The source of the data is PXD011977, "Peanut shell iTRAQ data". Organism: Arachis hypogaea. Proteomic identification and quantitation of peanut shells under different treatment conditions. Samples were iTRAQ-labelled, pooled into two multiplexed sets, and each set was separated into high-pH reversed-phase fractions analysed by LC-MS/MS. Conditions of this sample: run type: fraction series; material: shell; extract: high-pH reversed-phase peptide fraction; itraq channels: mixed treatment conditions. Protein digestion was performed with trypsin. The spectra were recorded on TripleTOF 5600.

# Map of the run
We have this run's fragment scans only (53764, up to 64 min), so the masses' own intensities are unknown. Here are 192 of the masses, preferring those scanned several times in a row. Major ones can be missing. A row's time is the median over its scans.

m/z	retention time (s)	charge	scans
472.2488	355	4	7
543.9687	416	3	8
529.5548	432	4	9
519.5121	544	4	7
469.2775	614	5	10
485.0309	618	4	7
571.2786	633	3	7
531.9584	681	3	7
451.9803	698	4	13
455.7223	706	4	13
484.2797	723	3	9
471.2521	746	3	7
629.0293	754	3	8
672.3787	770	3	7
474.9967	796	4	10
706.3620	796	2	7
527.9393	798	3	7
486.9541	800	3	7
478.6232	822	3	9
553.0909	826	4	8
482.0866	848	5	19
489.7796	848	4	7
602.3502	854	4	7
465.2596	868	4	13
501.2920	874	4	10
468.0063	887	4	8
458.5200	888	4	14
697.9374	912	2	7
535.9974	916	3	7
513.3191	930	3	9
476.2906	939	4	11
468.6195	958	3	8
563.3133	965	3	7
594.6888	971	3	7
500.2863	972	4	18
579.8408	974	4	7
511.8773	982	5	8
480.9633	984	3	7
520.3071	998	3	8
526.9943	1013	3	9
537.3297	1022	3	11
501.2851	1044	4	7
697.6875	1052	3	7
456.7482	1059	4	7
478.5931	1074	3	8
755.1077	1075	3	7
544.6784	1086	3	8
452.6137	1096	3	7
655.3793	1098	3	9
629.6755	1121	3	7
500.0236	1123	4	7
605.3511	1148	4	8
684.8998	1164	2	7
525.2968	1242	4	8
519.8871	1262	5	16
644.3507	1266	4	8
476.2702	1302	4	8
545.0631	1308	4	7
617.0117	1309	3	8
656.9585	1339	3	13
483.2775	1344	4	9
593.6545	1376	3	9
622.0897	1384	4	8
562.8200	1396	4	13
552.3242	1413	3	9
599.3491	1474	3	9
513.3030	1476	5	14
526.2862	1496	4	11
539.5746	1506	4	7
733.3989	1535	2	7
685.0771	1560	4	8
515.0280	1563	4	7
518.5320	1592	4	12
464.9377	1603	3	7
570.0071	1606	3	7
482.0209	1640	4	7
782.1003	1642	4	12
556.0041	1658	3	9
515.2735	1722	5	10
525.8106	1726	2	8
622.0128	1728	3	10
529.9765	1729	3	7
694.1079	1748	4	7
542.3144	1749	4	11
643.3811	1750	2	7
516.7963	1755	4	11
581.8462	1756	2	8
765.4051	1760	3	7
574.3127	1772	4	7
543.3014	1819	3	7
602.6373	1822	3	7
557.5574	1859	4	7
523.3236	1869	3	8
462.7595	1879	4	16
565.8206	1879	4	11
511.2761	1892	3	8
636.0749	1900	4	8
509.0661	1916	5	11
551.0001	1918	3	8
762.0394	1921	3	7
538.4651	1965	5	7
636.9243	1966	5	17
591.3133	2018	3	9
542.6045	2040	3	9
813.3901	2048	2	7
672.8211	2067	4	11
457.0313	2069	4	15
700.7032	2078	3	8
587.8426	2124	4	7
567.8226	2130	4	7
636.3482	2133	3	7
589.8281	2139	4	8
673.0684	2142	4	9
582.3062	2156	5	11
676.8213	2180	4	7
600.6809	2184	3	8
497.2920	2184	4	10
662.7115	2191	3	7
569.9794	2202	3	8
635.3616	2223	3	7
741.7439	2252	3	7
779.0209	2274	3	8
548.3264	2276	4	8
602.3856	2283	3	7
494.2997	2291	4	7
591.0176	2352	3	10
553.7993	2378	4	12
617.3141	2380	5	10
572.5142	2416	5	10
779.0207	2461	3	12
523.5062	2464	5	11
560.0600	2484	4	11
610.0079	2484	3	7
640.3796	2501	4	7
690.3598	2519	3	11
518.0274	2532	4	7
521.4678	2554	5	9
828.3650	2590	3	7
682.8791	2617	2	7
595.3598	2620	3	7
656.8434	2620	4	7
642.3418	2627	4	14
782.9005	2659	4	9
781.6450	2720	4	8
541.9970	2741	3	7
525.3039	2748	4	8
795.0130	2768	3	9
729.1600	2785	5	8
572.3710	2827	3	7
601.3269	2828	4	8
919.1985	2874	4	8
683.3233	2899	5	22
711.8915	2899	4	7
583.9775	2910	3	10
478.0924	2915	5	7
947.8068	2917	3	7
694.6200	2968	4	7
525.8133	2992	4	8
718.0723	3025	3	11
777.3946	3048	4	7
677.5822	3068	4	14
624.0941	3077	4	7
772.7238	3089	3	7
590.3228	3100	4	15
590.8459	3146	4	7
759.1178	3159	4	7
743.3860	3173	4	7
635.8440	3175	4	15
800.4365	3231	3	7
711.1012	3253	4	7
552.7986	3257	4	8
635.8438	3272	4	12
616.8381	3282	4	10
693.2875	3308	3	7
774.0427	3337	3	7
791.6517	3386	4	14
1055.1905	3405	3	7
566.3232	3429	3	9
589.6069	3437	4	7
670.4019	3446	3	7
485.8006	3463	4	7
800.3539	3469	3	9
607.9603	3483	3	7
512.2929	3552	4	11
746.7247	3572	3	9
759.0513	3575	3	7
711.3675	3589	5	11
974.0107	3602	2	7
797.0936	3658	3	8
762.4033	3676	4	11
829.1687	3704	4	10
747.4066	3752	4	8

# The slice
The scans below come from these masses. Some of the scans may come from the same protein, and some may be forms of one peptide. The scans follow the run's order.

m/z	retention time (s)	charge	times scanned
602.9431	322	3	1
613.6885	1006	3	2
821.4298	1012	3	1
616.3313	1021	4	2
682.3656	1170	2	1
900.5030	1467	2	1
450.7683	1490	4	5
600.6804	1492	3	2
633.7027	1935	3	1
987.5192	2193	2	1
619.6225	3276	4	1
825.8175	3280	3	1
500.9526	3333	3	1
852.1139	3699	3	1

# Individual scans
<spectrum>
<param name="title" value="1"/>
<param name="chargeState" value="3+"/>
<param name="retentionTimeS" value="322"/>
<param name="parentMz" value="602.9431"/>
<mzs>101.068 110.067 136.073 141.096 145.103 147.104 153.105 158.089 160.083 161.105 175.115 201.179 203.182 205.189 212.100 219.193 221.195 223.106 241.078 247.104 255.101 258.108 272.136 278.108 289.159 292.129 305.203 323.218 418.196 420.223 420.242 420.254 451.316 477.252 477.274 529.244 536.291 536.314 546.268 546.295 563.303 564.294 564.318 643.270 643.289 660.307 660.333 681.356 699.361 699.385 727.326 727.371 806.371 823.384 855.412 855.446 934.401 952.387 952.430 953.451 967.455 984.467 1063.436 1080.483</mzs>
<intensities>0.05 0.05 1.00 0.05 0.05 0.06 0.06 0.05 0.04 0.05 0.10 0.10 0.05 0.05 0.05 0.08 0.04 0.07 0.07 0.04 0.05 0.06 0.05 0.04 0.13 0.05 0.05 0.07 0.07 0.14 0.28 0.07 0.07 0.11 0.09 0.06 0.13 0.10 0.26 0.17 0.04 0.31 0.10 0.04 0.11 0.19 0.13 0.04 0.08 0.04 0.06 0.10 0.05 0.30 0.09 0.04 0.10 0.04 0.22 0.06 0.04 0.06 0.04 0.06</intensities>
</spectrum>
What each peak is: 136.073 immonium Y; 158.089 y1-17; 258.108 int(QE); 272.136 y2-17; 289.159 y2; 292.129 int(YQ); 420.242 b1; 477.252 b2; 529.244 y4-17; 536.291 a3; 546.268 y4; 546.295 b3-18; 564.294 b3; 643.270 y5-17; 660.307 y5; 699.361 a4; 727.371 b4; 823.384 y6; 855.412 b5; 934.401 y7-18; 952.430 y7; 967.455 b6-17; 984.467 b6; 1063.436 y8-17; 1080.483 y8
Candidates:
* [iTRAQ8plex]-N[Deamidated]GSYQEYNQENR (confidence 99%)

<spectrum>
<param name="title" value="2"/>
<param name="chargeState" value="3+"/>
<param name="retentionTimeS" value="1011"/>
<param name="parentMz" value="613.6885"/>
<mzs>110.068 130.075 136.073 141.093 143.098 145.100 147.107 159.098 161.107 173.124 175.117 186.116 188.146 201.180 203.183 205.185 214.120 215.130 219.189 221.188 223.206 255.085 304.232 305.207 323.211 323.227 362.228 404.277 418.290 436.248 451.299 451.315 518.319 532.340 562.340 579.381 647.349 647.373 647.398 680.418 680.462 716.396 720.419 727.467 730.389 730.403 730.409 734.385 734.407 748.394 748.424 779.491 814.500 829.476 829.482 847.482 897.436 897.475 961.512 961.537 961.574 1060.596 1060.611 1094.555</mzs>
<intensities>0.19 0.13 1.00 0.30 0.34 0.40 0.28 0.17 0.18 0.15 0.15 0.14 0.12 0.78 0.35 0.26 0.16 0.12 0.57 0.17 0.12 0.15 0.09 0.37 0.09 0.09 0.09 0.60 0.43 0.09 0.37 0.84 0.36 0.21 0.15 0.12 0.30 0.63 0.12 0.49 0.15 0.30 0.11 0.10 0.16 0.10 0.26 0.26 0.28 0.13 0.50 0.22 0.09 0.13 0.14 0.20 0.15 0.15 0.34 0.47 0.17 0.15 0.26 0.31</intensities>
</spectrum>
What each peak is: 404.277 b1; 451.315 y1; 518.319 b2; 562.340 y2-17; 579.381 y2; 647.373 b3; 680.418 y3; 720.419 a4; 730.403 b4-18; 748.424 b4; 779.491 y4; 829.476 b5-18; 847.482 b5; 961.537 b6; 1060.596 b7
Candidates:
* [iTRAQ8plex]-VNETVNVVTQK[iTRAQ8plex] (confidence 99%)

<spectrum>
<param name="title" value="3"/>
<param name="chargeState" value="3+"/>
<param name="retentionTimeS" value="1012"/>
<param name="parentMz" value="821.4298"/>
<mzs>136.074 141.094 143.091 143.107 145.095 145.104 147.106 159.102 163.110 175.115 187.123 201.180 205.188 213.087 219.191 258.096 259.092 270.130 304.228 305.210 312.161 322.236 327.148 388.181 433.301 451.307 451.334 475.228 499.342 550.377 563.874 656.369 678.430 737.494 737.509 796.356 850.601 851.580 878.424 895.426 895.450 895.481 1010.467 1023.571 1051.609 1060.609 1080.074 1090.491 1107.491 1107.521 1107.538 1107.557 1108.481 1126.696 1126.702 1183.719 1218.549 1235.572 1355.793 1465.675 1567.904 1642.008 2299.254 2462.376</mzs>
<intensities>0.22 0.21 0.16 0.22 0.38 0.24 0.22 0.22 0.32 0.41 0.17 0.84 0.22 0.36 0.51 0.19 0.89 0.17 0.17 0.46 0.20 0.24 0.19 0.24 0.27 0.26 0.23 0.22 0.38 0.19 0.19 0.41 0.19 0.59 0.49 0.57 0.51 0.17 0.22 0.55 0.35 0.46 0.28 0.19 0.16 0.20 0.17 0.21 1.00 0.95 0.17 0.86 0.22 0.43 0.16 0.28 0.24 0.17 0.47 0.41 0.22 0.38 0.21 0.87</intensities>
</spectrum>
What each peak is: 136.074 immonium Y; 388.181 y3-17; 499.342 b3^2; 737.509 b1; 796.356 y6; 850.601 b2; 895.426 y7; 1010.467 y8; 1080.074 b13^2; 1090.491 y9-17; 1107.521 y9; 1126.702 b4; 1218.549 y10-17; 1235.572 y10; 1355.793 b6; 1465.675 y12; 1567.904 b8
Candidates:
* [iTRAQ8plex]-K[iTRAQ8plex]IFETQPDVYNNTER (confidence 99%)

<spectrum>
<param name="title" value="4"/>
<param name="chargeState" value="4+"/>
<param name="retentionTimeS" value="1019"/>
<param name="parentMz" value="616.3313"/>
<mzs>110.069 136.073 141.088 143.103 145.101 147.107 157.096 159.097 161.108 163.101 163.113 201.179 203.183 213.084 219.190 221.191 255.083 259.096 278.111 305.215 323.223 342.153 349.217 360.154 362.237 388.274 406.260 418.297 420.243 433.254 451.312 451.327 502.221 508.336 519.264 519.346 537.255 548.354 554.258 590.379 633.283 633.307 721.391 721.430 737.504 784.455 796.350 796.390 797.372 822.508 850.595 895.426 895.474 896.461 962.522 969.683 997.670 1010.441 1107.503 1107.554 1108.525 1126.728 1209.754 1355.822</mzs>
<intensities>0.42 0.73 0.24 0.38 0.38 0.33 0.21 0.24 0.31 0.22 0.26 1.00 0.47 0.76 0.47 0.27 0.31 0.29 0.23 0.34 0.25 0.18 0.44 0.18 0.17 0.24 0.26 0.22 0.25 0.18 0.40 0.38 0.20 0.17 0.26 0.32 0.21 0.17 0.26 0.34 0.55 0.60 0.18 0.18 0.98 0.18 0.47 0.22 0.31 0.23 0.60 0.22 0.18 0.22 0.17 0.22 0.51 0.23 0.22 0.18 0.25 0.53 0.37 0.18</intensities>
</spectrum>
Same neutral mass as scan 3, in a different charge state and at about the same time. The peaks in common include scan 3's b1, b2, b6, y6, y7 and y9.
What each peak is: 136.073 immonium Y; 305.215 whole tag; 502.221 y4-17; 554.258 y9^2; 633.283 y5; 737.504 b1; 784.455 b8^2; 796.350 y6; 850.595 b2; 895.426 y7; 969.683 a3; 997.670 b3; 1010.441 y8; 1107.503 y9; 1126.728 b4; 1209.754 b5-18; 1355.822 b6
Candidates:
* [iTRAQ8plex]-K[iTRAQ8plex]IFETQPDVYNNTER (confidence 99%)

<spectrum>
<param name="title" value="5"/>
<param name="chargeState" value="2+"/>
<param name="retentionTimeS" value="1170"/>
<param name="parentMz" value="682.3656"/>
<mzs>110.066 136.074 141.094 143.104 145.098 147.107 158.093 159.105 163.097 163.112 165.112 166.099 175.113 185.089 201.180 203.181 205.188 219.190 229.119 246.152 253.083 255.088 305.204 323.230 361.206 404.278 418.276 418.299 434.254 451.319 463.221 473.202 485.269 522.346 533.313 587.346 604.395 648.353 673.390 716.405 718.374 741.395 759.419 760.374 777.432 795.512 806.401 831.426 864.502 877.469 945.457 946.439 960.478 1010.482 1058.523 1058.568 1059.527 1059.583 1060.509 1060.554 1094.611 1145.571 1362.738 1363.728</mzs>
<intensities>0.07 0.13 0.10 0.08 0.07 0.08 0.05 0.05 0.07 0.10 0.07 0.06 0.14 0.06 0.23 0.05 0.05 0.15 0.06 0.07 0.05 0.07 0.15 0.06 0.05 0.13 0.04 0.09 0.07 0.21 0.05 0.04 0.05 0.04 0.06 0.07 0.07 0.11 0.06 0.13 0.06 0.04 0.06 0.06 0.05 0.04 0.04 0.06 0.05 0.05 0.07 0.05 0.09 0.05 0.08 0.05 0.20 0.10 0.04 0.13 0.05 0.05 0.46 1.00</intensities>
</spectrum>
What each peak is: 158.093 y1-17; 404.278 b1; 533.313 b2; 587.346 y5; 648.353 b3; 716.405 y6; 831.426 y7; 960.478 y8
Candidates:
* [iTRAQ8plex]-VEDELIADR (confidence 90%)

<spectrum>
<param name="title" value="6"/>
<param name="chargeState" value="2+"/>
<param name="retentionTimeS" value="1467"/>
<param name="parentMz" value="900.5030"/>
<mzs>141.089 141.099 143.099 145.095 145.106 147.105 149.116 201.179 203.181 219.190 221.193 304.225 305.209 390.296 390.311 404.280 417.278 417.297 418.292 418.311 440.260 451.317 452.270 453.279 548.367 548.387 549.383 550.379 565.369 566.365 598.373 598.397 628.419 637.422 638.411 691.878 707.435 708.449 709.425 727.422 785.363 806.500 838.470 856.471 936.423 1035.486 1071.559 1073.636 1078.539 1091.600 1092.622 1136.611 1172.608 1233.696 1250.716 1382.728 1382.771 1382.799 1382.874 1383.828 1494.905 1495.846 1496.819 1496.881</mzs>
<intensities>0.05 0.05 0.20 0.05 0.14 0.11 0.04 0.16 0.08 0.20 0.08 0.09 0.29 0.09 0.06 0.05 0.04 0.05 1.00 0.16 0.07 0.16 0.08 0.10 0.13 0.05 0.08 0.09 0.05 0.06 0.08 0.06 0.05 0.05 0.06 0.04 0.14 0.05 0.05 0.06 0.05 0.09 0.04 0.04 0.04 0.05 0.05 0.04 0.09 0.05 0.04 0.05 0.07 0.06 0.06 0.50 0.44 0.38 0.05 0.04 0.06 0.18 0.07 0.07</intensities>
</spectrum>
What each peak is: 305.209 whole tag; 390.296 a1; 418.292 b1; 451.317 y1; 598.397 y2; 691.878 y9^2; 709.425 y3-18; 727.422 y3; 838.470 y4-18; 856.471 y4; 1071.559 y6; 1073.636 b7; 1172.608 y7; 1382.728 y9
Candidates:
* [iTRAQ8plex]-LPLTTNEEFK[iTRAQ8plex] (confidence 99%)

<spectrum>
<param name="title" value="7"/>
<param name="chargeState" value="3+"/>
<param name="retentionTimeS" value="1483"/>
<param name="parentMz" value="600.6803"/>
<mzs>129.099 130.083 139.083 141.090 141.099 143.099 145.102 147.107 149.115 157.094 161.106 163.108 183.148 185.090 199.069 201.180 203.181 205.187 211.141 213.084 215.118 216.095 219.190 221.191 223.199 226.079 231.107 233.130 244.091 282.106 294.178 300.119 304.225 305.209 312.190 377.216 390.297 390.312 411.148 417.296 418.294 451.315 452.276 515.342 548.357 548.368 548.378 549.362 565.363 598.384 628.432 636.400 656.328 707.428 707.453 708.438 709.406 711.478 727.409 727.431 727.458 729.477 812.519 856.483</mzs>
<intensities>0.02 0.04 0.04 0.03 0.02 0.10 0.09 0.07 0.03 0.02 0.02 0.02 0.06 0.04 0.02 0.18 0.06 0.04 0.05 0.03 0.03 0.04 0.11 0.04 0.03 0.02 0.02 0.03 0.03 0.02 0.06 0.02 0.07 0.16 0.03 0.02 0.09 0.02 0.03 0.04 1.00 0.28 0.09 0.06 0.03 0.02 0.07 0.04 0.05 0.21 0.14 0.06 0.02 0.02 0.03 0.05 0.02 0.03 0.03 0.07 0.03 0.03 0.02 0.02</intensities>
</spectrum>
Same neutral mass as scan 6, at another charge and at about the same time. The peaks in common include that scan's b1, y1, y2 and y3.
What each peak is: 183.148 int(PL-28); 211.141 int(PL); 216.095 int(TN); 226.079 int(NE-18); 244.091 int(NE); 294.178 int(PLT-18); 305.209 whole tag; 312.190 int(PLT); 390.297 a1; 418.294 b1; 451.315 y1; 515.342 b2; 598.384 y2; 628.432 b3; 709.406 y3-18; 711.478 b4-18; 727.431 y3; 729.477 b4; 812.519 b5-18
Candidates:
* [iTRAQ8plex]-LPLTTNEEFK[iTRAQ8plex] (confidence 99%)

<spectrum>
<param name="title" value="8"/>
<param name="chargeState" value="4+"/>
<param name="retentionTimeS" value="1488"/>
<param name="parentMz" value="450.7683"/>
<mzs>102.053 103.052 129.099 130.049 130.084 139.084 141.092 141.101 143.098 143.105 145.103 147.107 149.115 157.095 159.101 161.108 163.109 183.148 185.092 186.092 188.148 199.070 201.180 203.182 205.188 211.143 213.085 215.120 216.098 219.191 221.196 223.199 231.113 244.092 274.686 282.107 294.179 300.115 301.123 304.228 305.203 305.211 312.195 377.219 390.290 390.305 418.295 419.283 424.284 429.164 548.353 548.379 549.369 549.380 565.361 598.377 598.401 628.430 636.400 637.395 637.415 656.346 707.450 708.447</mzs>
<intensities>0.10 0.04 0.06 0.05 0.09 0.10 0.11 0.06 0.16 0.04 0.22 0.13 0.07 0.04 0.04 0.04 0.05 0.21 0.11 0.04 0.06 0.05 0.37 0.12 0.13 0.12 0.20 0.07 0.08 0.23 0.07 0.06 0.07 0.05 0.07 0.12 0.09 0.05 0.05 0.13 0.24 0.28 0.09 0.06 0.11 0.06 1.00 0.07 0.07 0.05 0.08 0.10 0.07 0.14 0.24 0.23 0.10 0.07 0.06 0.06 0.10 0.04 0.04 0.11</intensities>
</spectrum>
Same neutral mass as scan 7, in a different charge state and at about the same time. Shared peaks include scan 7's b1, b3 and y2.
What each peak is: 305.211 whole tag; 390.305 a1; 418.295 b1; 598.377 y2; 628.430 b3
Candidates:
* [iTRAQ8plex]-LPLTTNEEFK[iTRAQ8plex] (confidence 90%)

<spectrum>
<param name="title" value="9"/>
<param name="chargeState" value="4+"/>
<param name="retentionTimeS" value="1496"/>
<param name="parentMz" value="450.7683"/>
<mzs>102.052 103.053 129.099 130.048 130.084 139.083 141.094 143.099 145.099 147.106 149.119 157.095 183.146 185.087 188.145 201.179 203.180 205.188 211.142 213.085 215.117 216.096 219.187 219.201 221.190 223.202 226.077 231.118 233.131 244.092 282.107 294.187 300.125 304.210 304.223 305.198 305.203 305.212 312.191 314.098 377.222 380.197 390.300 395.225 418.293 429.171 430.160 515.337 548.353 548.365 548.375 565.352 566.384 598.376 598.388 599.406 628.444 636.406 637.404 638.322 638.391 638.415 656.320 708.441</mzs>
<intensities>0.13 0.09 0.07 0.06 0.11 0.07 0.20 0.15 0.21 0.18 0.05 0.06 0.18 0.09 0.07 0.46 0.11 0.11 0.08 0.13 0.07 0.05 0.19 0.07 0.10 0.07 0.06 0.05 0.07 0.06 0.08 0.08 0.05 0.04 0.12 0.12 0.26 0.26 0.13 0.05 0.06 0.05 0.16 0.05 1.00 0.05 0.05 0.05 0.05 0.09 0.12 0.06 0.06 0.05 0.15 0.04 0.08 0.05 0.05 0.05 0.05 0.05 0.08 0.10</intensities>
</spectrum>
The same precursor as scan 8 and at about the same time. Recurring here: scan 8's b1, b3 and y2.
What each peak is: 305.212 whole tag; 390.300 a1; 418.293 b1; 598.388 y2; 628.444 b3
Candidates:
* [iTRAQ8plex]-LPLTTNEEFK[iTRAQ8plex] (confidence 90%)

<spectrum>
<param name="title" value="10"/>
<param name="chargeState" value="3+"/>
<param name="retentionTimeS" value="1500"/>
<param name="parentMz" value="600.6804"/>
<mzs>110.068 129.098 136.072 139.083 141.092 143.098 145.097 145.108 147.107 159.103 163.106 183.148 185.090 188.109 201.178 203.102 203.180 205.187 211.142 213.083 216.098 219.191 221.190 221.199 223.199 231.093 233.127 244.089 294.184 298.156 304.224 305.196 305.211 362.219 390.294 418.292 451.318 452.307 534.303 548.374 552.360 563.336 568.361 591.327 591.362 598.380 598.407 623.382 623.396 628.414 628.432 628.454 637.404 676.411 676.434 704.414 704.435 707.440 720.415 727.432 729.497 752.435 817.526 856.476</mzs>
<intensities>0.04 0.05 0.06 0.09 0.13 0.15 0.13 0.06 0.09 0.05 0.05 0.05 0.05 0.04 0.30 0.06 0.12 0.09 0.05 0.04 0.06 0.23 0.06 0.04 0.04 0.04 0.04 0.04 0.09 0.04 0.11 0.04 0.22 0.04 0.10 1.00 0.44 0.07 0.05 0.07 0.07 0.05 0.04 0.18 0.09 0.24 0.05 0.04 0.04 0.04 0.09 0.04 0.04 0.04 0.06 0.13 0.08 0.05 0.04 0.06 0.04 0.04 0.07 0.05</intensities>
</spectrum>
The same precursor as scan 7 and at about the same time. The peaks in common include scan 7's b1, b3, y1, y2 and y3.
What each peak is: 305.211 whole tag; 418.292 b1; 451.318 y1; 598.380 y2; 628.432 b3; 727.432 y3; 856.476 y4
Candidates:
* [iTRAQ8plex]-LPLTTNEEFK[iTRAQ8plex] (confidence 99%)

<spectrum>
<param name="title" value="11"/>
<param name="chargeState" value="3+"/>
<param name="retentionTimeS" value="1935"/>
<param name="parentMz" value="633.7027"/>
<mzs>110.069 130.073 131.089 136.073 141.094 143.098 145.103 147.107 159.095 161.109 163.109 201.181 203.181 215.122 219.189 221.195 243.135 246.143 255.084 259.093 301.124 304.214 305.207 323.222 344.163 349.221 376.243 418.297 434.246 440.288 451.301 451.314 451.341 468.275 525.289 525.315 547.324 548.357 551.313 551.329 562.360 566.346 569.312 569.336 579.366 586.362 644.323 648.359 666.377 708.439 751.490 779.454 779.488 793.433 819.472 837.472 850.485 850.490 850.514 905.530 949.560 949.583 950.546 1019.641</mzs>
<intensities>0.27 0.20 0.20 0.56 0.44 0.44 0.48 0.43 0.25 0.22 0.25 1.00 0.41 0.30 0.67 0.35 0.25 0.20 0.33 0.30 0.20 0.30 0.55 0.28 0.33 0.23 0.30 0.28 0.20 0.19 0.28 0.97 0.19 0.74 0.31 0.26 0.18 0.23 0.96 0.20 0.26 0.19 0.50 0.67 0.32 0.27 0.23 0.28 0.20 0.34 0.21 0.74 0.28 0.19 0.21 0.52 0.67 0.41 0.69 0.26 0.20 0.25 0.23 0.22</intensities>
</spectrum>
What each peak is: 136.073 immonium Y; 440.288 a1; 451.314 y1; 468.275 b1; 525.315 y6^2; 551.313 b2-18; 562.360 y2-17; 579.366 y2; 648.359 b3-18; 666.377 b3; 779.454 b4; 837.472 y4; 850.490 b5; 949.560 b6; 950.546 y5
Candidates:
* [iTRAQ8plex]-YTPIAVLEEQK[iTRAQ8plex] (confidence 99%)

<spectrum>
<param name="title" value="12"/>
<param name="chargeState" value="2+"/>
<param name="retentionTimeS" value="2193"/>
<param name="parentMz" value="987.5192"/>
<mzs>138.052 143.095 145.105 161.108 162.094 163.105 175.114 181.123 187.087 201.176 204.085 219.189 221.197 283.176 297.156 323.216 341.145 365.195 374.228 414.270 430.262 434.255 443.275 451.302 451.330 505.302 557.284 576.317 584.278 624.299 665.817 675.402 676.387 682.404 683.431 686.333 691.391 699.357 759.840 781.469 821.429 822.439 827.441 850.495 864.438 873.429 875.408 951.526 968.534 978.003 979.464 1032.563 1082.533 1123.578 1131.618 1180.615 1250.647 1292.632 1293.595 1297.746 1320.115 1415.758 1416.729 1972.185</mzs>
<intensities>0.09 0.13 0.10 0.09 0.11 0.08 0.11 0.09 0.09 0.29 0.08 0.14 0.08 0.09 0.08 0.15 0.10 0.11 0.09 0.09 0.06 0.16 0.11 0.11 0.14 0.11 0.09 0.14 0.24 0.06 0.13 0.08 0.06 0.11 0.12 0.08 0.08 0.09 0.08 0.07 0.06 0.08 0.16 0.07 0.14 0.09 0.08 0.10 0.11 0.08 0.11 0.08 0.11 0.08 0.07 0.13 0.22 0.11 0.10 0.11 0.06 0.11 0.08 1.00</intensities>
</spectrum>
What each peak is: none made
Candidates: none found

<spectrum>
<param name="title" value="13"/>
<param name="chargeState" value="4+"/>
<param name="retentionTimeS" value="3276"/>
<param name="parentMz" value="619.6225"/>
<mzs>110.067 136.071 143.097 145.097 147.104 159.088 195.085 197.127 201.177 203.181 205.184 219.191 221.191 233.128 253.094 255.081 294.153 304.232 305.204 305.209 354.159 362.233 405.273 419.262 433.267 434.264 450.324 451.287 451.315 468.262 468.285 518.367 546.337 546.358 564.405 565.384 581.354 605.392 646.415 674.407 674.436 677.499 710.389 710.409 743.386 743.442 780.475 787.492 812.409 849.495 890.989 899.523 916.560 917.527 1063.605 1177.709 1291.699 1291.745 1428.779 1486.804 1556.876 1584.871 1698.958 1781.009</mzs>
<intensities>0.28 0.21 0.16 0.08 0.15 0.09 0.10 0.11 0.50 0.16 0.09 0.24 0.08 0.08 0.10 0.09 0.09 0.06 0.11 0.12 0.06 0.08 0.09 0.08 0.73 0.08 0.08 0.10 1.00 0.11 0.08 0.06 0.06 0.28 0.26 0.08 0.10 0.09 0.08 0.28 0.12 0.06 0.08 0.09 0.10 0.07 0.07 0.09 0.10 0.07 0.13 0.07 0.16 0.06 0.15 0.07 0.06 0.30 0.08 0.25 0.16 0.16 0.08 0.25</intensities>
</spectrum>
What each peak is: 253.094 int(DH); 294.153 int(HGV); 305.209 whole tag; 405.273 a1; 433.267 b1; 451.315 y1; 518.367 a2; 546.358 b2; 564.405 y2; 646.415 a3; 674.407 b3; 677.499 y3; 780.475 y11^2; 787.492 b4; 849.495 b12^2; 890.989 b13-18^2; 899.523 b5-17; 1063.605 b6; 1291.699 b8; 1428.779 b9; 1556.876 a11; 1584.871 b11; 1781.009 b13-18
Candidates:
* [iTRAQ8plex]-QLQLEFLDHGVLTLLK[iTRAQ8plex] (confidence 99%)

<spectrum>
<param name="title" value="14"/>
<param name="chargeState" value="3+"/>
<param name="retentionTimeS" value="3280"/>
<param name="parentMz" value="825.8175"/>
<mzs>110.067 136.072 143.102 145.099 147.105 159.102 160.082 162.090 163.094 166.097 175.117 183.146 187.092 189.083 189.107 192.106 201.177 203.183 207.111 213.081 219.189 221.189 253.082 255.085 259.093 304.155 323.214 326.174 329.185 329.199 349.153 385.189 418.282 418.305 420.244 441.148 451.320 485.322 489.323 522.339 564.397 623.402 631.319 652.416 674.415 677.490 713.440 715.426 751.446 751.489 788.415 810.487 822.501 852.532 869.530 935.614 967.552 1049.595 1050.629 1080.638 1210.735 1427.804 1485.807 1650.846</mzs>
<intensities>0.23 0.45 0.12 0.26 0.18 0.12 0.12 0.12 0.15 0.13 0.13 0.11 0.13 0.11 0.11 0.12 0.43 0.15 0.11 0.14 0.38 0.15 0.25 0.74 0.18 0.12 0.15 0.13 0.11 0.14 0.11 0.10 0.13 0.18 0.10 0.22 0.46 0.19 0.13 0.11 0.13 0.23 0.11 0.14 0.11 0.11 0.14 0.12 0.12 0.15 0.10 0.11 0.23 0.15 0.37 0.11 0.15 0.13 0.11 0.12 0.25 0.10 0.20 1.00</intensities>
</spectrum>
The same neutral mass as scan 13, in a different charge state and at about the same time. The peaks in common include scan 13's b3, y1 and y3.
What each peak is: 451.320 y1; 674.415 b3; 677.490 y3; 1485.807 b10
Candidates:
* [iTRAQ8plex]-QLQLEFLDHGVLTLLK[iTRAQ8plex] (confidence 90%)

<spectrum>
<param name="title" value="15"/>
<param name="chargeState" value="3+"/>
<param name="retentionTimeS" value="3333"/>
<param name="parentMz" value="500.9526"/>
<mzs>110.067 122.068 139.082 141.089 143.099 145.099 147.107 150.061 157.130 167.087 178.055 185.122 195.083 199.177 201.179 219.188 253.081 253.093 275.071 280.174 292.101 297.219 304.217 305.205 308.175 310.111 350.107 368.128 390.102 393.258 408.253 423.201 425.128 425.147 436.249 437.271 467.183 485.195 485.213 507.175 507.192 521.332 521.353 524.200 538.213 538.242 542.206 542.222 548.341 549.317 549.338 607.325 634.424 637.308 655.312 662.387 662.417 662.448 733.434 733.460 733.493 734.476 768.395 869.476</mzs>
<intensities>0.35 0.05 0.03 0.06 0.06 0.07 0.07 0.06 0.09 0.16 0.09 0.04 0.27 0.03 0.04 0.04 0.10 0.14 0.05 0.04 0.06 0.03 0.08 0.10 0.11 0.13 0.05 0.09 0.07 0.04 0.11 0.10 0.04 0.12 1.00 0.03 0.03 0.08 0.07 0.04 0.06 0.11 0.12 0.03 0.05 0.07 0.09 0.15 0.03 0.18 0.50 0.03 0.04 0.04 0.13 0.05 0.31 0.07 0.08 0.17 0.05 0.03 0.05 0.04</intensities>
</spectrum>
What each peak is: 253.093 int(HD); 308.175 int(LGH); 408.253 a1; 423.201 int(LGHD); 436.249 b1; 467.183 y4-18; 485.195 y4; 521.332 a2; 524.200 y5-18; 542.222 y5; 549.338 b2; 634.424 a3; 655.312 y6; 662.417 b3; 733.460 b4; 768.395 y7
Candidates:
* [iTRAQ8plex]-MLLAILGHDDV (confidence 99%)

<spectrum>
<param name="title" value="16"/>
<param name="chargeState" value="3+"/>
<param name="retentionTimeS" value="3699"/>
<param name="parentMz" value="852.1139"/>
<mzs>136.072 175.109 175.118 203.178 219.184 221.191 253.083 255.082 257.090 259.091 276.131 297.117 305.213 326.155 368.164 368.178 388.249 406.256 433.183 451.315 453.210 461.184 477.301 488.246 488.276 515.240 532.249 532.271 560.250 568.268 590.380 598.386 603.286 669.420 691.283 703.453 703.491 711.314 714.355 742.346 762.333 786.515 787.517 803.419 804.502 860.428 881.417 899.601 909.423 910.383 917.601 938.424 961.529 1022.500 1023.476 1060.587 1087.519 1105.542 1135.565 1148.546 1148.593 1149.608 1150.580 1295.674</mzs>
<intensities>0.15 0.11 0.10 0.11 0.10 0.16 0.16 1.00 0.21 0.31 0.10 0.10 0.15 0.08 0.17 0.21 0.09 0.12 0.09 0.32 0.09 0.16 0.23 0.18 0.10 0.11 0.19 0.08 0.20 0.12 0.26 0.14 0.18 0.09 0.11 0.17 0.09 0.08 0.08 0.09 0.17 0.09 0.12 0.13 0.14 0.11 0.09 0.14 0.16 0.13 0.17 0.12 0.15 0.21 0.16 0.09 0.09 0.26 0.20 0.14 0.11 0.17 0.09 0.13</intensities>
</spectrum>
What each peak is: 175.118 y1; 305.213 whole tag; 406.256 b1; 453.210 y3; 477.301 b2; 590.380 b3; 703.453 b4; 786.515 b5-18; 804.502 b5; 899.601 b6-18; 917.601 b6; 938.424 y7; 1148.546 y9
Candidates:
* [iTRAQ8plex]-TAILTILNDFPIDLEQYDR (confidence 99%)

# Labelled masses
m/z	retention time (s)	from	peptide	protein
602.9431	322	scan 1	[iTRAQ8plex]-N[Deamidated]GSYQEYNQENR	Arf-GAP domain-containing protein (A0A444YMM3)
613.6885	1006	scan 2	[iTRAQ8plex]-VNETVNVVTQK[iTRAQ8plex]	Arf-GAP domain-containing protein (A0A444YMM3)
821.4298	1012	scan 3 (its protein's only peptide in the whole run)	[iTRAQ8plex]-K[iTRAQ8plex]IFETQPDVYNNTER	Xylulose kinase (A0A445C8W8) (rests on one peptide)
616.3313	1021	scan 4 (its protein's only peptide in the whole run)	[iTRAQ8plex]-K[iTRAQ8plex]IFETQPDVYNNTER	Xylulose kinase (A0A445C8W8) (rests on one peptide)
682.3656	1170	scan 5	[iTRAQ8plex]-VEDELIADR	Uncharacterized protein (A0A445AP34)
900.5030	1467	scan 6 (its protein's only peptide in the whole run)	[iTRAQ8plex]-LPLTTNEEFK[iTRAQ8plex]	methylmalonate-semialdehyde dehydrogenase (CoA acylating) (A0A444ZX37) (rests on one peptide)
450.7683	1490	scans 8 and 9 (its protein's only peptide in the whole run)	[iTRAQ8plex]-LPLTTNEEFK[iTRAQ8plex]	methylmalonate-semialdehyde dehydrogenase (CoA acylating) (A0A444ZX37) (rests on one peptide)
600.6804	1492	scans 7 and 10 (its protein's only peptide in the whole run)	[iTRAQ8plex]-LPLTTNEEFK[iTRAQ8plex]	methylmalonate-semialdehyde dehydrogenase (CoA acylating) (A0A444ZX37) (rests on one peptide)
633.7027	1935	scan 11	[iTRAQ8plex]-YTPIAVLEEQK[iTRAQ8plex]	Uncharacterized protein (A0A445AP34)
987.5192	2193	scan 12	unlabelled	-
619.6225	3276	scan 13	[iTRAQ8plex]-QLQLEFLDHGVLTLLK[iTRAQ8plex]	TFIIS N-terminal domain-containing protein (A0A444WVI7)
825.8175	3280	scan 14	[iTRAQ8plex]-QLQLEFLDHGVLTLLK[iTRAQ8plex]	TFIIS N-terminal domain-containing protein (A0A444WVI7)
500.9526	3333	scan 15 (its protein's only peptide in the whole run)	[iTRAQ8plex]-MLLAILGHDDV	Annexin (A0A445CDT0) (rests on one peptide)
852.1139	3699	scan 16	[iTRAQ8plex]-TAILTILNDFPIDLEQYDR	TFIIS N-terminal domain-containing protein (A0A444WVI7)

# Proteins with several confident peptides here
- Scans 1 and 2: 2 peptides of Arf-GAP domain-containing protein (Ahy_B06g081989, A0A444YMM3). These scans cover residues 303-313 and 359-370 of its 590 residues.
- Scans 5 and 11: 2 peptides of Uncharacterized protein (Ahy_B01g052260, A0A445AP34). These scans cover residues 104-114 and 121-129 of its 178 residues.
- Scans 13, 14 and 16: 2 peptides of TFIIS N-terminal domain-containing protein (Ahy_Scaffold1g107380, A0A444WVI7). These scans cover residues 294-309 and 327-345 of its 516 residues.